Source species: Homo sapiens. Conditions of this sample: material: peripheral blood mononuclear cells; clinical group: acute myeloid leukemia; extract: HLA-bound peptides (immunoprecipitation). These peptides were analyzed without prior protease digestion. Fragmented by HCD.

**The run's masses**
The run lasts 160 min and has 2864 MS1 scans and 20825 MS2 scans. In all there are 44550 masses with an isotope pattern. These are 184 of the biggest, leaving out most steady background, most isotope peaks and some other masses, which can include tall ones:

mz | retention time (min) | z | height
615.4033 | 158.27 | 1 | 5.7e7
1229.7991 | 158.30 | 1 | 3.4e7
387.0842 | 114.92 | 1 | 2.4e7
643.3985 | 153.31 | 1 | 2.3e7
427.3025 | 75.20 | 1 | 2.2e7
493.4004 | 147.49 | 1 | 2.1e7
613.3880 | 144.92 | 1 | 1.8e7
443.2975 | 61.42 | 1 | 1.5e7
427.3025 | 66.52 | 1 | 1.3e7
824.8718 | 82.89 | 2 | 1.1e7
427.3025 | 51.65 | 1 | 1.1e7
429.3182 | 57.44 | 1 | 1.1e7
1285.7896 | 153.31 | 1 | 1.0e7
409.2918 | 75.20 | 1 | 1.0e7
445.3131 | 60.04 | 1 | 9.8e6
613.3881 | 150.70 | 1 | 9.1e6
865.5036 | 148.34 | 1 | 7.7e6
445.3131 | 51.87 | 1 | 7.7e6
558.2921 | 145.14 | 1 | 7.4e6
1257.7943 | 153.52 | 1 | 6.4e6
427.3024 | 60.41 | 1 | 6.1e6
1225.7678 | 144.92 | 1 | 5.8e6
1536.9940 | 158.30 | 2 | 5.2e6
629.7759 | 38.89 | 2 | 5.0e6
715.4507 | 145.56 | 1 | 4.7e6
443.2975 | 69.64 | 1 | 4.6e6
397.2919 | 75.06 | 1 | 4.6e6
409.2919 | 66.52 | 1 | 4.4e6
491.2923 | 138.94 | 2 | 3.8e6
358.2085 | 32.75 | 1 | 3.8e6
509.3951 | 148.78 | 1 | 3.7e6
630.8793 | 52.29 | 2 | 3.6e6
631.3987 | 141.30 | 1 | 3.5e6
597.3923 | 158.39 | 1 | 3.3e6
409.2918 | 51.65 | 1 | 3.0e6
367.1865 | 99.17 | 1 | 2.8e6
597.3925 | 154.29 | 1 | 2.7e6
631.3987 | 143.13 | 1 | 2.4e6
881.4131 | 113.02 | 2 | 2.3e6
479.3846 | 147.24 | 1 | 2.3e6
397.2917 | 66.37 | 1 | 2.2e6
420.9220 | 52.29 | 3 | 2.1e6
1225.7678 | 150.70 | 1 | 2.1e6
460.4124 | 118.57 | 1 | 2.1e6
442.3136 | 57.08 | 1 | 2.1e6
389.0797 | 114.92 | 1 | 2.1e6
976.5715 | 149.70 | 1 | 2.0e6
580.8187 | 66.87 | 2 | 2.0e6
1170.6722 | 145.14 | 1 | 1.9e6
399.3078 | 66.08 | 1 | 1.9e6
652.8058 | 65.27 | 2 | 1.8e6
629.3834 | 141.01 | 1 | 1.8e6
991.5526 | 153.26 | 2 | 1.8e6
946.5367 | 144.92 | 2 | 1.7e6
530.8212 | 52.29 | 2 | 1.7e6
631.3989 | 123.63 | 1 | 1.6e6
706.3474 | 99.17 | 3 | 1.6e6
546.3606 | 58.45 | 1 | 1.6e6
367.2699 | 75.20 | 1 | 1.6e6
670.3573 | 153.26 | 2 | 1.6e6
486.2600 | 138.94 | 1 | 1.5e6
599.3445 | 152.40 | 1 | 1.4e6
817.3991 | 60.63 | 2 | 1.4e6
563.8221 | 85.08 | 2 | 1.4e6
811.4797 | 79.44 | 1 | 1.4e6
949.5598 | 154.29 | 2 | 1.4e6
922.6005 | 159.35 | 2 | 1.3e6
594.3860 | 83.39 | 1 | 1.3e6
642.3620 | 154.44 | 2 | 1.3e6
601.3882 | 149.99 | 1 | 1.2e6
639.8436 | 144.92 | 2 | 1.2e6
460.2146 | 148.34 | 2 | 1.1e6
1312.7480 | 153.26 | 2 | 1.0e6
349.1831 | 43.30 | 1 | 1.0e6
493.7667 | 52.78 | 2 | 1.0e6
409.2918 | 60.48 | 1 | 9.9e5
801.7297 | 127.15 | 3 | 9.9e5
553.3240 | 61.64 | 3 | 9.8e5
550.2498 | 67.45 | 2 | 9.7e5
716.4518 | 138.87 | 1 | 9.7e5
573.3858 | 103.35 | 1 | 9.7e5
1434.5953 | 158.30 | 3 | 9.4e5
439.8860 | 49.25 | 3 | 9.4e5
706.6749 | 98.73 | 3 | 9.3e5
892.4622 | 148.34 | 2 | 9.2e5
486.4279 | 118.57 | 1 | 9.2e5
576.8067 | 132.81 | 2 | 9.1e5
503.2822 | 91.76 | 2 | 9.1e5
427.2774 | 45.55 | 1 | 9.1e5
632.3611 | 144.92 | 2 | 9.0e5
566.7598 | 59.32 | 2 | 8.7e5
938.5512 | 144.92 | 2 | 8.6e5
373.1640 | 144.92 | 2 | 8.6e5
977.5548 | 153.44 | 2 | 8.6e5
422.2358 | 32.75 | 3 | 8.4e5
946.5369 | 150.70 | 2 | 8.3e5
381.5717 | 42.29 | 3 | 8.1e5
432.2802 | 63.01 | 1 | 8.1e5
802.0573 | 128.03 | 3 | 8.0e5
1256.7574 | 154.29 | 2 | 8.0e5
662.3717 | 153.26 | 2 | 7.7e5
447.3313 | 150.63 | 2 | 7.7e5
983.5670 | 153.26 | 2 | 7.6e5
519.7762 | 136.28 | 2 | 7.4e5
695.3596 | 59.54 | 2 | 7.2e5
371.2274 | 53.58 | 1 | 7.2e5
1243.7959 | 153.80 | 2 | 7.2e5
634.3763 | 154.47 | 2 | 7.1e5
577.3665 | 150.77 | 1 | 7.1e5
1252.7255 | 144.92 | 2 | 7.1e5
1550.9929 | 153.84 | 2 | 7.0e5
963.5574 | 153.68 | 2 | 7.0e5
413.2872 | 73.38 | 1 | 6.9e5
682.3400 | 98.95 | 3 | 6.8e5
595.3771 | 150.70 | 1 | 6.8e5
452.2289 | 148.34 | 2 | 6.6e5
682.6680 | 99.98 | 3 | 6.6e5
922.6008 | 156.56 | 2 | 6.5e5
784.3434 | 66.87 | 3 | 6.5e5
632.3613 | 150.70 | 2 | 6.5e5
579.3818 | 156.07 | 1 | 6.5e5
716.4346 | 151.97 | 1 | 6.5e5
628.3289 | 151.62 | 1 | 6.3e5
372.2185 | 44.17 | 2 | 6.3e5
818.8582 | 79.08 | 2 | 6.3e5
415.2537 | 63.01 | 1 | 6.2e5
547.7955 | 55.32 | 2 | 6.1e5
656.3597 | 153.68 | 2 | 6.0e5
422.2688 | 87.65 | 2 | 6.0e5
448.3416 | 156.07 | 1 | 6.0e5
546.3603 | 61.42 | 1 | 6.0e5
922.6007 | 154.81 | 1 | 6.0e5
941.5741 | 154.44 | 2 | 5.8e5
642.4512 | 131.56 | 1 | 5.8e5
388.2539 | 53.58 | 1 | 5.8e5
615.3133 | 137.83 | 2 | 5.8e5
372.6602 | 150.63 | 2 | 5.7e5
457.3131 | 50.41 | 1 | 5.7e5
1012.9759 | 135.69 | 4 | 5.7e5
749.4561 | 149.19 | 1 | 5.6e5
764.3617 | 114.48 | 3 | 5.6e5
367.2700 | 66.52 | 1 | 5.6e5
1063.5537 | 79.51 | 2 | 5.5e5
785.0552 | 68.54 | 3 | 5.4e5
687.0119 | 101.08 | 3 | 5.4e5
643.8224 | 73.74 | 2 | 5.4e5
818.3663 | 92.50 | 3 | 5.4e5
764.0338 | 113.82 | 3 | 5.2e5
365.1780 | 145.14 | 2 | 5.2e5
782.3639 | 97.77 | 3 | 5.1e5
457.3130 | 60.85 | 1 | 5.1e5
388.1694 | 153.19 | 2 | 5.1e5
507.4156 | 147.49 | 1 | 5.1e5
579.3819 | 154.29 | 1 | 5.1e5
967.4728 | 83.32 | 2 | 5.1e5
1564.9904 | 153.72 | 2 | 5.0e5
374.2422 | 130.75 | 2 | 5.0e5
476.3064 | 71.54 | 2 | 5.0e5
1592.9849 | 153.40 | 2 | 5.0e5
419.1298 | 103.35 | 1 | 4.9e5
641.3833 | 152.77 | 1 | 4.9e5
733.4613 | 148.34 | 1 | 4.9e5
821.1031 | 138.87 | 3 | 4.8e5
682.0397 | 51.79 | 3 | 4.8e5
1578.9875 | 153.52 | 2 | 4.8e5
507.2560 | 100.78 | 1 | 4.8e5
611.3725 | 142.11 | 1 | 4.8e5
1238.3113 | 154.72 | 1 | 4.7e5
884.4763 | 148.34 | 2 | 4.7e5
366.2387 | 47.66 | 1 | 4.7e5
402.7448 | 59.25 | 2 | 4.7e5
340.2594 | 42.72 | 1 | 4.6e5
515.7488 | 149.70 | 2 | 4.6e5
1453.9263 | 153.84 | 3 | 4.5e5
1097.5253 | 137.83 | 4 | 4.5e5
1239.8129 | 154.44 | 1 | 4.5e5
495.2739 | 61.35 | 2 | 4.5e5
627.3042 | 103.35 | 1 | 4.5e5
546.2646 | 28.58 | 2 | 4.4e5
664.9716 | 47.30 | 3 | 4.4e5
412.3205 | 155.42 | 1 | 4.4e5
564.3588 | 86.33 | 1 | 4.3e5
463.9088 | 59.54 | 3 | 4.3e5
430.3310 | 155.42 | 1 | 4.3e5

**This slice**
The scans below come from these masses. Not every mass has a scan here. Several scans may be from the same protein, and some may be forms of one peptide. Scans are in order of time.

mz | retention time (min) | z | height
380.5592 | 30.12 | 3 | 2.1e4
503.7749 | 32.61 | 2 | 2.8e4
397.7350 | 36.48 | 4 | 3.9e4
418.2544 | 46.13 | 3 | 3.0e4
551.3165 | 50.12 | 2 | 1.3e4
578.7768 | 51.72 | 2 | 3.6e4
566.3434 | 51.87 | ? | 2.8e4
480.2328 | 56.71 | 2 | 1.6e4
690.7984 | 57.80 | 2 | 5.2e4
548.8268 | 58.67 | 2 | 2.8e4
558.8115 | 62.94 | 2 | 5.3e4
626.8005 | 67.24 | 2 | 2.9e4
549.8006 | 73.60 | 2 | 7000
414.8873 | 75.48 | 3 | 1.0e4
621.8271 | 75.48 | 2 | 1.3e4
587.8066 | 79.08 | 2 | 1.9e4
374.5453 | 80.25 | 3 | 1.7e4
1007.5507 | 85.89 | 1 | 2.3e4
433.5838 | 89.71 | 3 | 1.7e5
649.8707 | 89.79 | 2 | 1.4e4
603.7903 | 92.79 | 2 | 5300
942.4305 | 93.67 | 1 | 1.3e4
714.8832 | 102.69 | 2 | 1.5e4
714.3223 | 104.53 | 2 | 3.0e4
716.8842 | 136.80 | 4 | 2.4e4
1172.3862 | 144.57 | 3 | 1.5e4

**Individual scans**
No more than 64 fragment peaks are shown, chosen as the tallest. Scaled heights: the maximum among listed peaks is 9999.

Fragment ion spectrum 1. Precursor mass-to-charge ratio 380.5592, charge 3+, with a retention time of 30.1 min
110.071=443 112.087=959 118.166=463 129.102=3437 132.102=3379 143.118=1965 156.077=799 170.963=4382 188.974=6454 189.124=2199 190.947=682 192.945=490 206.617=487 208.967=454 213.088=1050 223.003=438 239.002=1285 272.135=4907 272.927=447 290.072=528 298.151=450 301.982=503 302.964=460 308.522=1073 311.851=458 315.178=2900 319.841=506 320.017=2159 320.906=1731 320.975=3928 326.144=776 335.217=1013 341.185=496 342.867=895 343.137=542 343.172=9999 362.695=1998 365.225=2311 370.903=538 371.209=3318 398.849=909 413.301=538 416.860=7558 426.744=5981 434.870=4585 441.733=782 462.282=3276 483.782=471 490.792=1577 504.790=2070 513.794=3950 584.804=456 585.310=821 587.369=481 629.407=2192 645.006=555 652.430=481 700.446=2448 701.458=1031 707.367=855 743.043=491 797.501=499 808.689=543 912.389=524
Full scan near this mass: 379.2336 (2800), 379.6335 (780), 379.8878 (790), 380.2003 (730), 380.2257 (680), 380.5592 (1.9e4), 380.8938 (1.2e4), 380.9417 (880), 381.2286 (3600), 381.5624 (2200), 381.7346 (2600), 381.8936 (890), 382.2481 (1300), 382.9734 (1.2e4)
Candidates:
1. RDAPAGRKVGL | very strong, 99%
Source protein: Large ribosomal subunit protein uL2 (RPL8, P62917)
Peaks accounted for:
b3: 343.172
b8^2: 426.744
b2: 272.135
y1: 132.102
a3: 315.178
y7: 700.446
y2: 189.124
y6: 629.407
b10^2: 504.790
b7^2: 362.695
immonium R-17: 112.087
b3-17: 326.144
y8: 797.501

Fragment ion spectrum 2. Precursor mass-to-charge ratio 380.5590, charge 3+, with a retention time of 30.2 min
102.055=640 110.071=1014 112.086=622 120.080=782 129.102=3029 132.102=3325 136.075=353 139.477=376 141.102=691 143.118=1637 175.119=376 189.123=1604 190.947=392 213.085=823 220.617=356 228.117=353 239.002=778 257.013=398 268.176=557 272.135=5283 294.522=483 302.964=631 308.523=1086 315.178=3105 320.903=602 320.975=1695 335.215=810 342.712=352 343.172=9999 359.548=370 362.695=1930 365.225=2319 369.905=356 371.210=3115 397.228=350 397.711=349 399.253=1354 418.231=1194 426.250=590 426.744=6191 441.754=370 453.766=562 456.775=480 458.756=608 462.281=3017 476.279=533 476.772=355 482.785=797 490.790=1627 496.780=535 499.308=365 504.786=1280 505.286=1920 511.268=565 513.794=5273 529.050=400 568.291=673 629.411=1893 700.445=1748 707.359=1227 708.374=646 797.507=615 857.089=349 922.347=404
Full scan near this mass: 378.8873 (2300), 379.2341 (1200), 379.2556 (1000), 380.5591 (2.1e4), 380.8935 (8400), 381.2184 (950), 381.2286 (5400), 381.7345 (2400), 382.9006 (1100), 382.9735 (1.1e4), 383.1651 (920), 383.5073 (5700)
Same precursor as scan 1 and at about the same time. Shared peaks include scan 1's b7^2, b8^2, b10^2, y1, y2, y6, y7 and y8.
Candidates:
1. RDAPAGRKVGL | very strong, 99%
Source protein: Large ribosomal subunit protein uL2 (RPL8, P62917)
Peaks accounted for:
b3: 343.172
b8^2: 426.744
b2: 272.135
y1: 132.102
a3: 315.178
b7^2: 362.695
y6: 629.411
y7: 700.445
y2: 189.123
y8^2: 399.253
b10^2: 504.786
b7-17: 707.359
b8-17^2: 418.231
b6: 568.291
immonium R-17: 112.086
y8: 797.507
y9-17^2: 426.250
b5: 511.268
b9^2: 476.279
b4^2: 220.617

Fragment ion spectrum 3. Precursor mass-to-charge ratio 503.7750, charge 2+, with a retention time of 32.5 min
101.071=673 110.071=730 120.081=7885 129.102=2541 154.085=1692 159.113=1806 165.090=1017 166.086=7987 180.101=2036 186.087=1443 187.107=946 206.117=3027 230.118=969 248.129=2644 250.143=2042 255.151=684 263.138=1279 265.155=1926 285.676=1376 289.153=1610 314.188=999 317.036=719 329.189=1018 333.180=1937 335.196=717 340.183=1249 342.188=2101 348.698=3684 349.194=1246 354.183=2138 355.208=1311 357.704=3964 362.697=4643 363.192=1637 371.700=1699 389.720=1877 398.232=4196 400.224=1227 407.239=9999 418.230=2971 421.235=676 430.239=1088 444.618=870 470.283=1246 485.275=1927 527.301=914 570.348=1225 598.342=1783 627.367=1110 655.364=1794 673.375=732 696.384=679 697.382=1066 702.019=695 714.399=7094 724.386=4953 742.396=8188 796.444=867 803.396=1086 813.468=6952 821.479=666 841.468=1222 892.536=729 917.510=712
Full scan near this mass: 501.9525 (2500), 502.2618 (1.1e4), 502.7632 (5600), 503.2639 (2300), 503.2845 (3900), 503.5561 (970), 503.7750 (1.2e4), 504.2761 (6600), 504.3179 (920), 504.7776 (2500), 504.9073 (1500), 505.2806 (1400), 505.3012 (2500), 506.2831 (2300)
Candidates:
1. GQRKGAGSVF | very strong, 99%
Source protein: Large ribosomal subunit protein uL2 (RPL8, P62917)
Peaks accounted for:
b8: 742.396
y1: 166.086
immonium F: 120.081
a8: 714.399
a9: 813.468
b8-18: 724.386
b8-18^2: 362.697
b3: 342.188
y7^2: 333.180
y2: 265.155
b7: 655.364
b6: 598.342
b8^2: 371.700
b8-17^2: 363.192
b2: 186.087
b4: 470.283
a6: 570.348
b9: 841.468
a7: 627.367
b5: 527.301
b5-18^2: 255.151
b9^2: 421.235
immonium Q: 101.071

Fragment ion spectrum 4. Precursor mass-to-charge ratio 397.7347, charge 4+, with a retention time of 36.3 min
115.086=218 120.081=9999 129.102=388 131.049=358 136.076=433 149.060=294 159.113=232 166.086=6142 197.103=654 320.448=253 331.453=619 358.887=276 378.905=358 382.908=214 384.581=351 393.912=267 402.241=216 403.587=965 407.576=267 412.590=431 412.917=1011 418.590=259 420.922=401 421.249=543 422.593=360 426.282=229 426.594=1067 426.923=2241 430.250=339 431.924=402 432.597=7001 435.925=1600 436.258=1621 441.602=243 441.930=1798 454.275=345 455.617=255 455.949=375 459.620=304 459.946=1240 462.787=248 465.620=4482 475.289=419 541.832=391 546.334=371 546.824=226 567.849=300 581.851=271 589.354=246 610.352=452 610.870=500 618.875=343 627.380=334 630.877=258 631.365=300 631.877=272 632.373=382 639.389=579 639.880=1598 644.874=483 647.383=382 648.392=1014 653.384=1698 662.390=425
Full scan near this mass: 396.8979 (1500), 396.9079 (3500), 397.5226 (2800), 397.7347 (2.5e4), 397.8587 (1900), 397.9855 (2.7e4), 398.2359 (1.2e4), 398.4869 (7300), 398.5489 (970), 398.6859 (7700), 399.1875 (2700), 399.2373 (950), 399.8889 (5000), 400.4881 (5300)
Candidates:
1. GRVIRGQRKGAGSVF | strong, 90%
Source protein: Large ribosomal subunit protein uL2 (RPL8, P62917)
Peaks accounted for:
immonium F: 120.081
y1: 166.086
b13^3: 441.930
b13-18^2: 653.384
b12^3: 412.917
b2-17: 197.103
b12-17^2: 610.352
b13^2: 662.390
b10-17^2: 546.334
b12^2: 618.875
b11-17^2: 581.851
b11^3: 393.912
b4: 426.282

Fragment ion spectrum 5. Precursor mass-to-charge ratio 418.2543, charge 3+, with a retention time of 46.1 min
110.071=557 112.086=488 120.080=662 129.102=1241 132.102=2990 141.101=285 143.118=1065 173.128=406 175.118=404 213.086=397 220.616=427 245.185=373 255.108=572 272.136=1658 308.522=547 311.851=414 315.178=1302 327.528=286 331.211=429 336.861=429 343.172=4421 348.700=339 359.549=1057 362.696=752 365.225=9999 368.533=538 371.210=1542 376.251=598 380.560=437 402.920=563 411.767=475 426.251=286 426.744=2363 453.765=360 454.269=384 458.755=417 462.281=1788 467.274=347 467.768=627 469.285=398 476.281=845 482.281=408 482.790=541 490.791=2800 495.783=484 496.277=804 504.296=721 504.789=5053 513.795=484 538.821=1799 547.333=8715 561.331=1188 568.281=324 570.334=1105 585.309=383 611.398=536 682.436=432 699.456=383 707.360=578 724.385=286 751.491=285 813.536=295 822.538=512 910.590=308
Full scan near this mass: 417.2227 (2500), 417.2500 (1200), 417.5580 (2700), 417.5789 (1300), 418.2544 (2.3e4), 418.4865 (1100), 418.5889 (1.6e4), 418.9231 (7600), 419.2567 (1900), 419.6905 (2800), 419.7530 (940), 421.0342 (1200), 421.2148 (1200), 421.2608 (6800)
Relative to scan 1, the neutral mass is about 113.09 Da heavier. Shared peaks include scan 1's b2, b3, b7^2, b8^2, b10^2 and y1. Shifted by that mass: scan 1's y7 to 813.536 (y8 here), y8 to 910.590 (y9 here).
Candidates:
1. RDAPAGRKVGLI | very strong, 99%
Source protein: Large ribosomal subunit protein uL2 (RPL8, P62917)
Peaks accounted for:
b10^2: 504.789
b3: 343.172
y1: 132.102
b8^2: 426.744
b2: 272.136
a3: 315.178
b11^2: 561.331
b9^2: 476.281
b10-17^2: 496.277
b7^2: 362.696
b9-17^2: 467.768
b7-17: 707.360
b2-17: 255.108
immonium R-17: 112.086
b10-18^2: 495.783
b4^2: 220.616
y2: 245.185
b9-18^2: 467.274
b6: 568.281
y9: 910.590
y8: 813.536
b7: 724.385

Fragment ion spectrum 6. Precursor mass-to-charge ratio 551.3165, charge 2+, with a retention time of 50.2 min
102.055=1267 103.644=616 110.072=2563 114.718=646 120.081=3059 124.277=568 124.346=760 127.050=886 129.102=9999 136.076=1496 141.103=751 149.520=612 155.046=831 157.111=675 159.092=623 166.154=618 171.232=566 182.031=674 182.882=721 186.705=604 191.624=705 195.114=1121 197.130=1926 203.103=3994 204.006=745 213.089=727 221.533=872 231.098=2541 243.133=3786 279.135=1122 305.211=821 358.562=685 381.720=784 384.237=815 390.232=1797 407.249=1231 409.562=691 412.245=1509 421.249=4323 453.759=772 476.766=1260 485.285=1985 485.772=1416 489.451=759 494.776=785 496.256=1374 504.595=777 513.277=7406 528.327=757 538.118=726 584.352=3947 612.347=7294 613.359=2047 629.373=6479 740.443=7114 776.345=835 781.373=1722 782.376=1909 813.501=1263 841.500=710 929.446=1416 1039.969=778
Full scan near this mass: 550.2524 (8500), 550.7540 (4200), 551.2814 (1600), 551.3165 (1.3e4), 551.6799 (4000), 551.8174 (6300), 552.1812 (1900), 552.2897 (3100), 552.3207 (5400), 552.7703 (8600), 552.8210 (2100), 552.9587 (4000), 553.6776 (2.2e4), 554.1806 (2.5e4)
Candidates:
1. RINEVKTEI | very strong, 99%
Source protein: Twinfilin-2 (TWF2, Q6IBS0)
Peaks accounted for:
b4: 513.277
b5: 612.347
b6: 740.443
b7^2: 421.249
a5: 584.352
y2-18: 243.133
a4: 485.285
b7-18^2: 412.245
b8^2: 485.772
b4-17: 496.256
immonium E: 102.055
a7: 813.501
b8-18^2: 476.766
b3: 384.237
b7: 841.500

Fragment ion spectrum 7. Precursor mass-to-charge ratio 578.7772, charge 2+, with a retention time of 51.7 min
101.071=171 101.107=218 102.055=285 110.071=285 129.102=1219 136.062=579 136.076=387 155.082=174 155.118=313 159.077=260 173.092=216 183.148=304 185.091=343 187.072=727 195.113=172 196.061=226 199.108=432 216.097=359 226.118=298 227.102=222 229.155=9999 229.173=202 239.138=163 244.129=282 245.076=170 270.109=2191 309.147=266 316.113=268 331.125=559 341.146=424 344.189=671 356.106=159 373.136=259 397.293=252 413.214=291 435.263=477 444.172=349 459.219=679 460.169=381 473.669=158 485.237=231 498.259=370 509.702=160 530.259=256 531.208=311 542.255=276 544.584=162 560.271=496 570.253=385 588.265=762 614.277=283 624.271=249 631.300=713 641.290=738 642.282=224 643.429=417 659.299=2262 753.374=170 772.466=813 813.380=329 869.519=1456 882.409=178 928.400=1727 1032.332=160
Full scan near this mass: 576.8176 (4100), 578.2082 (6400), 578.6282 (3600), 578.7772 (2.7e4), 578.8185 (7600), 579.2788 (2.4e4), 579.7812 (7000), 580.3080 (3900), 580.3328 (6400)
Candidates:
1. KSQDEAPGDPI | very strong, 99%
Source protein: Fermitin family homolog 3 (FERMT3, Q86UX7)
Peaks accounted for:
y2: 229.155
b6: 659.299
internal PGD: 270.109
b9: 928.400
b5: 588.265
b6-18: 641.290
a6: 631.300
b4: 459.219
b3: 344.189
internal SQD: 331.125
a5: 560.271
b2-17: 199.108
internal APGD: 341.146
b5-18: 570.253
internal SQDE: 460.169
y5: 498.259
internal SQ: 216.097
internal QDEA: 444.172
b8: 813.380
internal APG: 226.118
immonium E: 102.055
internal DEA: 316.113
internal QDE: 373.136
b6-17: 642.282
a1: 101.107
internal PG: 155.082
immonium Q: 101.071
internal DE: 245.076

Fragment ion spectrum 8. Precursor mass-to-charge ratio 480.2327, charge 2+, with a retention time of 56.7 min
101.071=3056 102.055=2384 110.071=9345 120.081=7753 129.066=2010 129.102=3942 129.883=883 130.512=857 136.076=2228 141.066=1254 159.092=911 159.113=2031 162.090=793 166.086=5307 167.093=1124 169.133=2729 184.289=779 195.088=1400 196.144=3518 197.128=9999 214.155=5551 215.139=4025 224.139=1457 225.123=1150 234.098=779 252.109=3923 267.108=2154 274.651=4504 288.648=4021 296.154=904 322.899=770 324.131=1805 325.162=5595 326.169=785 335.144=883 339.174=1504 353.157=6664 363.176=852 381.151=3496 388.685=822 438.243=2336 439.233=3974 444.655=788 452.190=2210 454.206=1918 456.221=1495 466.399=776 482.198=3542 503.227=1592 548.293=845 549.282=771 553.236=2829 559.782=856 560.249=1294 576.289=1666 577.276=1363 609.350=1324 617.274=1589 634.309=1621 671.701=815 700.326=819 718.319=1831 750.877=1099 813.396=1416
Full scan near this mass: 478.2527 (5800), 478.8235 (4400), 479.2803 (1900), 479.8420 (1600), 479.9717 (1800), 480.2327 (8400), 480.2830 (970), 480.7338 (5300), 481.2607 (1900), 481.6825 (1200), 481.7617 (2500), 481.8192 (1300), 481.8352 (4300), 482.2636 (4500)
Candidates:
1. QLTGGHEAF | very strong, 99%
Source protein: Fermitin family homolog 3 (FERMT3, Q86UX7)
Peaks accounted for:
immonium H: 110.071
immonium F: 120.081
internal TGGH: 353.157
a2: 214.155
y1: 166.086
b6-18^2: 288.648
b5-18: 439.233
internal GGH: 252.109
internal GGHE: 381.151
a1: 101.071
immonium E: 102.055
y7: 718.319
internal GHE: 324.131
b6-18: 576.289
y4: 503.227
y6: 617.274
b2-18: 224.139
y8-18: 813.396
b6-17: 577.276
y5: 560.249
b2-17: 225.123
b8-18^2: 388.685
b3-17: 326.169

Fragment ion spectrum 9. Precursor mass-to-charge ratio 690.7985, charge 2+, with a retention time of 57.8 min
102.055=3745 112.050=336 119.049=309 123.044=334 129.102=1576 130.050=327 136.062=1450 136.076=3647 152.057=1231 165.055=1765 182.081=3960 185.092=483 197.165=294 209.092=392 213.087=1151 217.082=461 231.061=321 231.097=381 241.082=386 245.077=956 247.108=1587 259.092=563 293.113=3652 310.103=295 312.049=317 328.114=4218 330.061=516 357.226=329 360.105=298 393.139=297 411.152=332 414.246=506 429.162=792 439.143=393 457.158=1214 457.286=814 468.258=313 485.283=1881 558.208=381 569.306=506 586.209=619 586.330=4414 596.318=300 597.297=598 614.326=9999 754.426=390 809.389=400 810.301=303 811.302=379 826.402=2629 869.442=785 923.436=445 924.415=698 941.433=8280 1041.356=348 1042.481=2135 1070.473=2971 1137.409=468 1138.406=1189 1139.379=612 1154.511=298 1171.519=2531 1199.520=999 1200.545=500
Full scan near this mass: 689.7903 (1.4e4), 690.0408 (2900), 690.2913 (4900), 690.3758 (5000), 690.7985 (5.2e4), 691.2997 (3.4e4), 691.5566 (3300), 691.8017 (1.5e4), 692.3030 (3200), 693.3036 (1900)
Candidates:
1. RLSGAEPDDEEY | very strong, 99%
Source protein: Vacuole membrane protein 1 (VMP1, Q96GC9)
Peaks accounted for:
b6: 614.326
b9: 941.433
a6: 586.330
internal PDD: 328.114
y1: 182.081
immonium E: 102.055
y2-18: 293.113
immonium Y: 136.076
b10: 1070.473
b8: 826.402
a11: 1171.519
a10: 1042.481
b5: 485.283
internal EPDD: 457.158
internal PD: 213.087
b11: 1199.520
internal DE: 245.077
a5: 457.286
b9-17: 924.415
b6-17: 597.297
internal EE: 259.092
b4: 414.246
internal PD-28: 185.092
internal DE-28: 217.082
internal EE-18: 241.082
internal EE-28: 231.097
b3: 357.226
internal DD: 231.061
b5-17: 468.258
b6-18: 596.318
internal DDE: 360.105

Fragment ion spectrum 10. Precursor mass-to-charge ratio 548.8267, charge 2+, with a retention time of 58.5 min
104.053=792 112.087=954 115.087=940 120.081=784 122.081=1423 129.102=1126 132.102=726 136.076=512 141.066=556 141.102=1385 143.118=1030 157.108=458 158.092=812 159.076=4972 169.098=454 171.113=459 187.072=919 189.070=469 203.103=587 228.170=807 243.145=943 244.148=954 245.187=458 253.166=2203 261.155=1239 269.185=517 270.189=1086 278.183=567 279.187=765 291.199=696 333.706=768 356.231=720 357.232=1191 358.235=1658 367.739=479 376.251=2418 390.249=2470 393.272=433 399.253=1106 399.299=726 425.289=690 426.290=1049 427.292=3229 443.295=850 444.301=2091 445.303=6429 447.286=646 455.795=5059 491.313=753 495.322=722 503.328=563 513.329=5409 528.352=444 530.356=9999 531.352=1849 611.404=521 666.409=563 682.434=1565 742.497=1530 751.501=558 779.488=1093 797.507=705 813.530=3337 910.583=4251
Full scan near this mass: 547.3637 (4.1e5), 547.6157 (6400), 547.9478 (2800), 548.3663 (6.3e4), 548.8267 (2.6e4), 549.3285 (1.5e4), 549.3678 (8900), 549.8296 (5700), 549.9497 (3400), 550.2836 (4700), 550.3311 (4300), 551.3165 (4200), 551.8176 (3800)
Relative to scan 5, the neutral mass is about 156.10 Da lighter. Shared peaks include scan 5's y1, y2, y8 and y9. Shifted by that mass: that scan's b3 to 187.072 (b2 here).
Candidates:
1. DAPAGRKVGLI | strong, 95%
Source protein: Large ribosomal subunit protein uL2 (RPL8, P62917)
Peaks accounted for:
y9^2: 455.795
a2: 159.076
y9: 910.583
y8: 813.530
y7: 742.497
immonium R-17: 112.087
b2: 187.072
y10^2: 491.313
y1: 132.102
y9-17^2: 447.286
y2: 245.187

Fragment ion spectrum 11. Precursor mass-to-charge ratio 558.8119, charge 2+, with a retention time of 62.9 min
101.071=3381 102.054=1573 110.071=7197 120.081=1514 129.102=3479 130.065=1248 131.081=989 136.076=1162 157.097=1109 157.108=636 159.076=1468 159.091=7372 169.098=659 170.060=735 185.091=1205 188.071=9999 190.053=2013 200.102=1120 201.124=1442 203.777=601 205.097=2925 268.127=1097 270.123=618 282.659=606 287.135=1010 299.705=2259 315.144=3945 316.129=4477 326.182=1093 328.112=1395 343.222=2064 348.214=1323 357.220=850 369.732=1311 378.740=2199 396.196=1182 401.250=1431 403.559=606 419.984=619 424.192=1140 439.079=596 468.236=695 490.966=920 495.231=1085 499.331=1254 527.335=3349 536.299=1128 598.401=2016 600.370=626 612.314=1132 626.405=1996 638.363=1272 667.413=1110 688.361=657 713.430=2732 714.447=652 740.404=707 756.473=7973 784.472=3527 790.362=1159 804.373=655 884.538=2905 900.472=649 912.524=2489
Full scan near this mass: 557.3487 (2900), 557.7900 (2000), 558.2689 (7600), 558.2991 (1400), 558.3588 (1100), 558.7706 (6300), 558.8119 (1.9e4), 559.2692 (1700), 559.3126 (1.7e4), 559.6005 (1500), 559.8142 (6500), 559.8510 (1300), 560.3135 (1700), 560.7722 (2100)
Candidates:
1. RIKEVSAQW | very strong, 99%
Source protein: Spectrin beta chain, erythrocytic (SPTB, P11277)
Peaks accounted for:
a7: 756.473
immonium W: 159.091
y2-17: 316.129
y2-18: 315.144
b7: 784.472
immonium Q: 101.071
b4: 527.335
y1: 205.097
a8: 884.538
b6: 713.430
b8: 912.524
a5: 598.401
b5: 626.405
immonium E: 102.054
b6-18^2: 348.214
internal SAQ: 287.135
b6^2: 357.220

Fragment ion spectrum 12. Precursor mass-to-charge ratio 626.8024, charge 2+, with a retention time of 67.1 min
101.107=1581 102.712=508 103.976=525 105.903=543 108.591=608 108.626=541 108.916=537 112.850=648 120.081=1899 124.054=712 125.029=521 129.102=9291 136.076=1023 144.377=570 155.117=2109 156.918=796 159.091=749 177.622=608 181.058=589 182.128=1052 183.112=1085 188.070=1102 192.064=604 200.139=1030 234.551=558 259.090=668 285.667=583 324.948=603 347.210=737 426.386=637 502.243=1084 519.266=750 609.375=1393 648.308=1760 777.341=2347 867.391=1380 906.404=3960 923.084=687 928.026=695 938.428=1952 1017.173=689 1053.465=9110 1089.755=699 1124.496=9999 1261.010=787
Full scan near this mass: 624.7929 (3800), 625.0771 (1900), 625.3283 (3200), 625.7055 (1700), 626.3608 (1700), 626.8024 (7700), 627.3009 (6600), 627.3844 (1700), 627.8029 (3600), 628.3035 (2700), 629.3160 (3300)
Candidates:
1. KAFEEERASW | very strong, 99%
Source protein: Afadin- and alpha-actinin-binding protein (SSX2IP, Q9Y2D8)
Peaks accounted for:
y9: 1124.496
y8: 1053.465
y7: 906.404
y6: 777.341
immonium F: 120.081
y5: 648.308
a1: 101.107
b2-17: 183.112
y4-17: 502.243
b2-18: 182.128
b2: 200.139
y4: 519.266
immonium W: 159.091
b3: 347.210
internal EE: 259.090

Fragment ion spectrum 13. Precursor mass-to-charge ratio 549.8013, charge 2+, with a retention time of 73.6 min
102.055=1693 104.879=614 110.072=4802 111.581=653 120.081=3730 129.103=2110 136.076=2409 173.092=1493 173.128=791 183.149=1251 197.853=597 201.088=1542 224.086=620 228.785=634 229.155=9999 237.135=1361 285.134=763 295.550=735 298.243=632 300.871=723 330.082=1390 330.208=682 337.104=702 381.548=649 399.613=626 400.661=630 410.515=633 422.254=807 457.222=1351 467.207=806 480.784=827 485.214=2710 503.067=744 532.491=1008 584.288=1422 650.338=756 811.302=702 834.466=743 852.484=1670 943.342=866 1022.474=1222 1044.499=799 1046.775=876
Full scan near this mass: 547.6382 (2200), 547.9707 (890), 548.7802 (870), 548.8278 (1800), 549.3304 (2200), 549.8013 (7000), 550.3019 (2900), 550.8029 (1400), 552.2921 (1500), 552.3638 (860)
Candidates:
1. EAFHVGKTPI | strong, 95%
Source protein: Alpha-2-HS-glycoprotein (AHSG, P12763, Bos taurus), a common contaminant
Peaks accounted for:
y2: 229.155
immonium H: 110.072
immonium F: 120.081
b4: 485.214
a1: 102.055
b2: 201.088
a2: 173.092
b5: 584.288
internal HV: 237.135
a4: 457.222
internal HVGK: 422.254
b4-18: 467.207
internal FH: 285.134
y3: 330.208

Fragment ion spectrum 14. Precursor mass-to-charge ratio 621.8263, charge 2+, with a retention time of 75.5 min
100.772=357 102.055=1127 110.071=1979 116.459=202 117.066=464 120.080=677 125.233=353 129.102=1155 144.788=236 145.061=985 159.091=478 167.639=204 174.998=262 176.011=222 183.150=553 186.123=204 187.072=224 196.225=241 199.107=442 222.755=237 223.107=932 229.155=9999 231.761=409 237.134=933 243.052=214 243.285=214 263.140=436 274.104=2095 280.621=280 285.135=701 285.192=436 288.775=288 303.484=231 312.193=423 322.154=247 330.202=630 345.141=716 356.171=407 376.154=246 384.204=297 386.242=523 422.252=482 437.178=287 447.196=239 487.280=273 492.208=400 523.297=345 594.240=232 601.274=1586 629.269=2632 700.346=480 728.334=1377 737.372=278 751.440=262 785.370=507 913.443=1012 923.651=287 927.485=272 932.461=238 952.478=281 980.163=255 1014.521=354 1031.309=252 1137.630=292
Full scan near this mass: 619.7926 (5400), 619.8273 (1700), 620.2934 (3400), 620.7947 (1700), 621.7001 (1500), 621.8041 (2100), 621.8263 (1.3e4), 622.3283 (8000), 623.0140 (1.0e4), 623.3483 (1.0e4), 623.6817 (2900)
Relative to scan 13, the neutral mass is about 144.05 Da heavier. Shared peaks include that scan's y2 and y3. Moved by the same mass: scan 13's b2 to 345.141 (b4 here), b4 to 629.269 (b6 here), b5 to 728.334 (b7 here).
Candidates:
1. SGEAFHVGKTPI | very strong, 99%
Source protein: Alpha-2-HS-glycoprotein (AHSG, P12763, Bos taurus), a common contaminant
Peaks accounted for:
y2: 229.155
b6: 629.269
b3: 274.104
immonium H: 110.071
a6: 601.274
b7: 728.334
immonium E: 102.055
b9: 913.443
b2: 145.061
internal HV: 237.134
b4: 345.141
internal FH: 285.135
immonium F: 120.080
y3: 330.202
internal VGKT: 386.242
internal HVGK: 422.252
a2: 117.066
internal TP: 199.107
internal VGK: 285.192
y3-18: 312.193
internal AFH: 356.171
b5: 492.208
internal FHV: 384.204
y7: 751.440
internal GE: 187.072
internal GK: 186.123

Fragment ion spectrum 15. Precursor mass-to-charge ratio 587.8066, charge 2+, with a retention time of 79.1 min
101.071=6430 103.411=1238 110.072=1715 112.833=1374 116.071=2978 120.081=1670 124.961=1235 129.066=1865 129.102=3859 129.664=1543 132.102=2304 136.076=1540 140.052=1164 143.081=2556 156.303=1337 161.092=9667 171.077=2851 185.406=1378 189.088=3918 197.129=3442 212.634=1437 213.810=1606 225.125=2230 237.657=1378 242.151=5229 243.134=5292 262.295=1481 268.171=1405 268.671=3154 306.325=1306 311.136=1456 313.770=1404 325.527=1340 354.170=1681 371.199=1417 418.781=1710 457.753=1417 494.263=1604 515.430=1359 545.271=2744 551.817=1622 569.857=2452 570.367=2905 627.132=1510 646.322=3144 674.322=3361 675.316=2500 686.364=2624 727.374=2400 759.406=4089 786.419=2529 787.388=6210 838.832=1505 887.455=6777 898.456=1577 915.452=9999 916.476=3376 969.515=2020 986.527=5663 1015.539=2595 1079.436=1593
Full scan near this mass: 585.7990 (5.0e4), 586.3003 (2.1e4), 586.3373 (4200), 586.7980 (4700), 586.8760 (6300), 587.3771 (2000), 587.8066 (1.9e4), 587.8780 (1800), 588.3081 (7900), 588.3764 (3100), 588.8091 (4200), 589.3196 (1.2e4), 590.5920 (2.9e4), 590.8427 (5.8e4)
Candidates:
1. TSAERELQQI | strong, 95%
Source protein: Twinfilin-2 (TWF2, Q6IBS0)
Peaks accounted for:
b8: 915.452
a2: 161.092
a8: 887.455
immonium Q: 101.071
b7: 787.388
y8: 986.527
y2-17: 243.134
y2-18: 242.151
a7: 759.406
b2: 189.088
b6: 674.322
b2-18: 171.077
b5: 545.271
y1: 132.102
y8-17: 969.515
y7-17: 898.456
y3-17: 371.199

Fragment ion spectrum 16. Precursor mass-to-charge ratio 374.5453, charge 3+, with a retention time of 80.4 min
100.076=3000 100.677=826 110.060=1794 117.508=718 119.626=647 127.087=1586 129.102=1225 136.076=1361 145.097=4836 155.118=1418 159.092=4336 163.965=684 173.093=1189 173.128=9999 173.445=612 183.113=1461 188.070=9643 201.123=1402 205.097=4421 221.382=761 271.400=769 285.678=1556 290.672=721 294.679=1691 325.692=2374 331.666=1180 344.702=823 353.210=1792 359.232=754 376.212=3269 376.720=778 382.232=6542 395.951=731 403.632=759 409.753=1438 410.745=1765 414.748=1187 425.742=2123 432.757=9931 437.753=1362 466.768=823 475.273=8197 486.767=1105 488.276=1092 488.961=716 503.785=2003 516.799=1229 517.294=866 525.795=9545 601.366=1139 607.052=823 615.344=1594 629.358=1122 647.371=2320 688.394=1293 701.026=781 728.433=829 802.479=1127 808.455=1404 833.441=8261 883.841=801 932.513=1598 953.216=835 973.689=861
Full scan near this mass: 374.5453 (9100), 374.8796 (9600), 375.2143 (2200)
Candidates: unknown

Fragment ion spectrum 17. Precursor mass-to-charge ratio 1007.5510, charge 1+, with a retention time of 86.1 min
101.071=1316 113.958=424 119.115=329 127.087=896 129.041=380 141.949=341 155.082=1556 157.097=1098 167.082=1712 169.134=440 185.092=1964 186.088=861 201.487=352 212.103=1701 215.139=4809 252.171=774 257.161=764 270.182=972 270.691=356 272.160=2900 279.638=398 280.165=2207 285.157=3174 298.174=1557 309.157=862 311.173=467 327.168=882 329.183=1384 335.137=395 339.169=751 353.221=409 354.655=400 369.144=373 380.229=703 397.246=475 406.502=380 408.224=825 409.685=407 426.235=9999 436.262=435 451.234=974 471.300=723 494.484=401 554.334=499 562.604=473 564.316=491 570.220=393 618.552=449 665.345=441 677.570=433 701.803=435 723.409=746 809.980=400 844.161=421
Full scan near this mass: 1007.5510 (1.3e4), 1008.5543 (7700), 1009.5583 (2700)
Candidates:
1. VGQPSIPGGPV | very strong, 99%
Source protein: Alpha-2-HS-glycoprotein (AHSG, P12763, Bos taurus), a common contaminant
Peaks accounted for:
y5: 426.235
y2: 215.139
b3: 285.157
y3: 272.160
internal PSI-18: 280.165
internal PS: 185.092
internal PS-18: 167.082
internal PGG: 212.103
internal PSI: 298.174
internal PG: 155.082
y4: 329.183
immonium Q: 101.071
b2: 157.097
b5-18: 451.234
internal PG-28: 127.087
internal PGGP: 309.157
internal GQ: 186.088
a3: 257.161
y8: 723.409
b6-18: 564.316
y4-18: 311.173

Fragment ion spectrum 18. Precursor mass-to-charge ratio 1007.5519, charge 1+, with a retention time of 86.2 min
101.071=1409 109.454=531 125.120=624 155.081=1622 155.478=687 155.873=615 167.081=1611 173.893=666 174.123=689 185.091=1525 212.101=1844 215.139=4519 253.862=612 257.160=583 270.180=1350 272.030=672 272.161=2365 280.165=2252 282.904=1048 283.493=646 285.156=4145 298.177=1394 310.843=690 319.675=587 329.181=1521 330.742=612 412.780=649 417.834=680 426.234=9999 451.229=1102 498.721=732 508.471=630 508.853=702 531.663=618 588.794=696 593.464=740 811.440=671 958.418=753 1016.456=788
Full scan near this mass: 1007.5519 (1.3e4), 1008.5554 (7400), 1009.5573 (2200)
The same precursor as scan 17 and at about the same time. Recurring here: that scan's b3, y2, y3, y4 and y5.
Candidates:
1. VGQPSIPGGPV | very strong, 99%
Source protein: Alpha-2-HS-glycoprotein (AHSG, P12763, Bos taurus), a common contaminant
Peaks accounted for:
y5: 426.234
y2: 215.139
b3: 285.156
y3: 272.161
internal PSI-18: 280.165
internal PGG: 212.101
internal PG: 155.081
internal PS-18: 167.081
internal PS: 185.091
y4: 329.181
immonium Q: 101.071
internal PSI: 298.177
b5-18: 451.229
a3: 257.160

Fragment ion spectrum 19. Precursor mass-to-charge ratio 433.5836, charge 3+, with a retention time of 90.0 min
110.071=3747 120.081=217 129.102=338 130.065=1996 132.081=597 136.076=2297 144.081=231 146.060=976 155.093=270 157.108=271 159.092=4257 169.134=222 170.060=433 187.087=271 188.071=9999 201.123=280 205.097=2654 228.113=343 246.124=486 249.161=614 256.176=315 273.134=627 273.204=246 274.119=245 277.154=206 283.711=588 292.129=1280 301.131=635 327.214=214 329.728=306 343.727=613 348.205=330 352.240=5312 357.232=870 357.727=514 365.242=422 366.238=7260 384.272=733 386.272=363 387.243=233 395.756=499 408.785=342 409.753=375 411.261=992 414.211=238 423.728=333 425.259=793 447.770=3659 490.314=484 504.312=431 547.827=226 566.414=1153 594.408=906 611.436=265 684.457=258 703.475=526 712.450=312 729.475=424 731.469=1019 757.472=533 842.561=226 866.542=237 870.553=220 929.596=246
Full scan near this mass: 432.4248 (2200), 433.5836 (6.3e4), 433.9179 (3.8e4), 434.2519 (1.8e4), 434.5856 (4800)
Candidates:
1. RVKPLHYISW | very strong, 99%
Source protein: Nardilysin (NRDC, O43847)
Peaks accounted for:
b6^2: 366.238
immonium W: 159.092
immonium H: 110.071
b7^2: 447.770
y1: 205.097
immonium Y: 136.076
y2: 292.129
a5: 566.414
b6: 731.469
b5: 594.408
b6-18^2: 357.232
b3: 384.272
internal HY: 301.131
internal HY-28: 273.134
internal YI-28: 249.161
a6: 703.475
b6-17^2: 357.727
b8^2: 504.312
internal PLH: 348.205
b2: 256.176
internal IS: 201.123
y1-18: 187.087
y2-18: 274.119
internal LHY: 414.211
b9^2: 547.827
internal YI: 277.154

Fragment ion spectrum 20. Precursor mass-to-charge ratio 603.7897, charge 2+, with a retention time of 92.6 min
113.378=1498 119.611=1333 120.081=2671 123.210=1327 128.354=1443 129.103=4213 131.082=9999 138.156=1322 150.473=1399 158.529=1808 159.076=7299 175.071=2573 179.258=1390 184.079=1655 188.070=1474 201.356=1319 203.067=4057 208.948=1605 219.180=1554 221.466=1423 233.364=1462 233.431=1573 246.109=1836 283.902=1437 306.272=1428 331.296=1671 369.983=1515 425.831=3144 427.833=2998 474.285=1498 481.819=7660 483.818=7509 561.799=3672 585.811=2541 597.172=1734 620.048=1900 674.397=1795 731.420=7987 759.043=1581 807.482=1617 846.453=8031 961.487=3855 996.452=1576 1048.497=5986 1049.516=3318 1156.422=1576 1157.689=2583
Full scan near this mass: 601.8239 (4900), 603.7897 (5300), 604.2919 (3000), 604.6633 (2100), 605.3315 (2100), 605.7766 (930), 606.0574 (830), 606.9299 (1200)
Candidates:
1. SASDDGTVRIW | very strong, 99%
Source protein: WD repeat-containing protein 26 (WDR26, Q9H7D7)
Peaks accounted for:
a2: 131.082
y7: 846.453
y6: 731.420
b2: 159.076
y9: 1048.497
y8: 961.487
b3: 246.109
y5: 674.397
y3: 474.285

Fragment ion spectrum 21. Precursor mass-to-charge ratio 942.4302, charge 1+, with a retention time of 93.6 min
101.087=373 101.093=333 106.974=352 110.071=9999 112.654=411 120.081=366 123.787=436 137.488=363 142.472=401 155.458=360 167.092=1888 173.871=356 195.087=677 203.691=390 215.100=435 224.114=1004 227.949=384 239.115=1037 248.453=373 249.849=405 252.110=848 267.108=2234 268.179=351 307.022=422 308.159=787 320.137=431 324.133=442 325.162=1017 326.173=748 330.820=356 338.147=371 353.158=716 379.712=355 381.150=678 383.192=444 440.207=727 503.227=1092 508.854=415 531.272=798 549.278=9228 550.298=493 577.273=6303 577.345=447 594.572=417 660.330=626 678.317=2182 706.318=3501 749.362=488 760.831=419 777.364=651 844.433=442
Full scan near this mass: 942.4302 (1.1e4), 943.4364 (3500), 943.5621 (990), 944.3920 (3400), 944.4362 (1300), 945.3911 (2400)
Candidates:
1. [Gln->pyro-Glu]-QLTGGHEAF | very strong, 99%
Source protein: Fermitin family homolog 3 (FERMT3, Q86UX7)
Peaks accounted for:
immonium H: 110.071
a6: 549.278
b6: 577.273
b7: 706.318
internal HE: 267.108
internal GH-28: 167.092
y4: 503.227
internal HE-28: 239.115
internal GGH: 252.110
b3: 326.173
b5: 440.207
internal TGGH: 353.158
internal GGHE: 381.150
internal GH: 195.087
b8: 777.364
a8: 749.362
b4: 383.192
internal GHE: 324.133
internal HEA-18: 320.137
internal HEA: 338.147
immonium F: 120.081

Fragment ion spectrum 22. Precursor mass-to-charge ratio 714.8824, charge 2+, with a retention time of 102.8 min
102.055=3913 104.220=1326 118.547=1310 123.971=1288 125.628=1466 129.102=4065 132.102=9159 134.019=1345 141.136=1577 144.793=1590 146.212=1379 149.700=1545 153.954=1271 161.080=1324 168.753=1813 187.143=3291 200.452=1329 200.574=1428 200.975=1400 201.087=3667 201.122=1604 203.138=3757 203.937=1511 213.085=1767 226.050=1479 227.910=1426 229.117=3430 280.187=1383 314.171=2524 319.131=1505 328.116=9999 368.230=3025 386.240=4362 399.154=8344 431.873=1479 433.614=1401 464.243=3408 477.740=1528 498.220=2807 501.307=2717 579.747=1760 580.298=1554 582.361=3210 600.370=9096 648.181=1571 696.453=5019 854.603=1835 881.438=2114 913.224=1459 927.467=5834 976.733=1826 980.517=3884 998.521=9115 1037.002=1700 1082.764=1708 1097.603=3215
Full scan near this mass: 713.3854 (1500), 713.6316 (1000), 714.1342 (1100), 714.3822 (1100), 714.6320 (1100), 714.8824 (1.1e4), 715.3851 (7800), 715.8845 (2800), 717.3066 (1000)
Candidates:
1. TLKGTVPDDAVEAL | very strong, 99%
Source protein: Calpastatin (CAST, P20810)
Peaks accounted for:
internal PDD: 328.116
y1: 132.102
b10: 998.521
b6: 600.370
internal PDDA: 399.154
b9: 927.467
internal KGTV: 386.240
immonium E: 102.055
b10-18: 980.517
y2: 203.138
b9^2: 464.243
a2: 187.143
b11: 1097.603
b6-18: 582.361
internal PDDAV: 498.220
b5: 501.307
y3-18: 314.171

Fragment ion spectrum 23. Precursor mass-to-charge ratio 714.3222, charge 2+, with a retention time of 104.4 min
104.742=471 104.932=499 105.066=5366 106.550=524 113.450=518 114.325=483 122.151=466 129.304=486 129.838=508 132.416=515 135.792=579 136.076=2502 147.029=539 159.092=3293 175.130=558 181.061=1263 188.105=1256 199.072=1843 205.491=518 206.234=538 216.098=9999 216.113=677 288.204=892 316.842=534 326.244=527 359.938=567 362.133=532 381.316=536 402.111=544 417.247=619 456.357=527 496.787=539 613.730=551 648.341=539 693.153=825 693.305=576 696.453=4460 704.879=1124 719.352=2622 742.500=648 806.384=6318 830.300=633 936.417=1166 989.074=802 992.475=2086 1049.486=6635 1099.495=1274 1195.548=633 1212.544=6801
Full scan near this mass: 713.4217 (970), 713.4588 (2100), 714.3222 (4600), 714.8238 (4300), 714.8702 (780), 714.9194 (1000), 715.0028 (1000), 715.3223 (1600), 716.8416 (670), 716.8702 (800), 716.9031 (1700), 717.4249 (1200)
Candidates:
1. SQYGWSGNMERI | very strong, 99%
Source protein: Endoplasmin (HSP90B1, P14625) (or a close relative)
Peaks accounted for:
b2: 216.098
y10: 1212.544
y9: 1049.486
y7: 806.384
immonium W: 159.092
y6: 719.352
immonium Y: 136.076
b2-17: 199.072
a2: 188.105
y2: 288.204
y3: 417.247
b3-17: 362.133

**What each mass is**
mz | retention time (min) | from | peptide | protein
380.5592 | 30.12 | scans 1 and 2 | RDAPAGRKVGL | RPL8
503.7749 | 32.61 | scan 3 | GQRKGAGSVF | RPL8
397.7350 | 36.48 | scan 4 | GRVIRGQRKGAGSVF | RPL8
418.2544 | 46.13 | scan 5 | RDAPAGRKVGLI | RPL8
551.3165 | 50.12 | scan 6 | RINEVKTEI | TWF2
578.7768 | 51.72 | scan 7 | KSQDEAPGDPI | FERMT3
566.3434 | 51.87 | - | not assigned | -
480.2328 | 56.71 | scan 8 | QLTGGHEAF | FERMT3
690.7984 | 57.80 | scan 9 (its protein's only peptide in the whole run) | RLSGAEPDDEEY | VMP1 (rests on one peptide)
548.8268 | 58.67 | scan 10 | DAPAGRKVGLI | RPL8
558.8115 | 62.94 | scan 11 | RIKEVSAQW | SPTB
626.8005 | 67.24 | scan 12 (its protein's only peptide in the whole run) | KAFEEERASW | SSX2IP (rests on one peptide)
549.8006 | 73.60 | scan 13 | EAFHVGKTPI | AHSG of Bos taurus, a contaminant
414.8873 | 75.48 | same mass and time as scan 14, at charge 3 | SGEAFHVGKTPI | AHSG of Bos taurus, a contaminant
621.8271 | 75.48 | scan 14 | SGEAFHVGKTPI | AHSG of Bos taurus, a contaminant
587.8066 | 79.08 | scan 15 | TSAERELQQI | TWF2
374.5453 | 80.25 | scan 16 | not assigned | -
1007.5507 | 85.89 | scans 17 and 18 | VGQPSIPGGPV | AHSG of Bos taurus, a contaminant
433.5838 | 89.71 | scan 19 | RVKPLHYISW | NRDC
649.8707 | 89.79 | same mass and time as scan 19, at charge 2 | RVKPLHYISW | NRDC
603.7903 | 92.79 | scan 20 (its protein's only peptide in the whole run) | SASDDGTVRIW | WDR26 (rests on one peptide)
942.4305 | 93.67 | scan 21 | [Gln->pyro-Glu]-QLTGGHEAF | FERMT3
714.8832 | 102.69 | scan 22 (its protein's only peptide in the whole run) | TLKGTVPDDAVEAL | CAST (rests on one peptide)
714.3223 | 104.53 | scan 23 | SQYGWSGNMERI | HSP90B1 (or a close relative)
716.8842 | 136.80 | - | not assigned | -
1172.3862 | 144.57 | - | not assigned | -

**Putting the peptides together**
- Scans 1, 2, 3, 4, 5 and 10: 5 peptides of Large ribosomal subunit protein uL2 (RPL8, P62917). These scans cover residues 2-16 and 227-238 of its 257 residues.
- Scans 6 and 15: 2 peptides of Twinfilin-2 (TWF2, Q6IBS0). These scans cover residues 148-166 of its 349 residues.
- Scans 7, 8 and 21: 2 peptides of Fermitin family homolog 3 (FERMT3, Q86UX7). These scans cover residues 389-399 and 659-667 of its 667 residues.
- Scans 13, 14, 17 and 18: 3 peptides of Alpha-2-HS-glycoprotein (AHSG, P12763, Bos taurus), a common contaminant. These scans cover residues 325-347 of its 359 residues.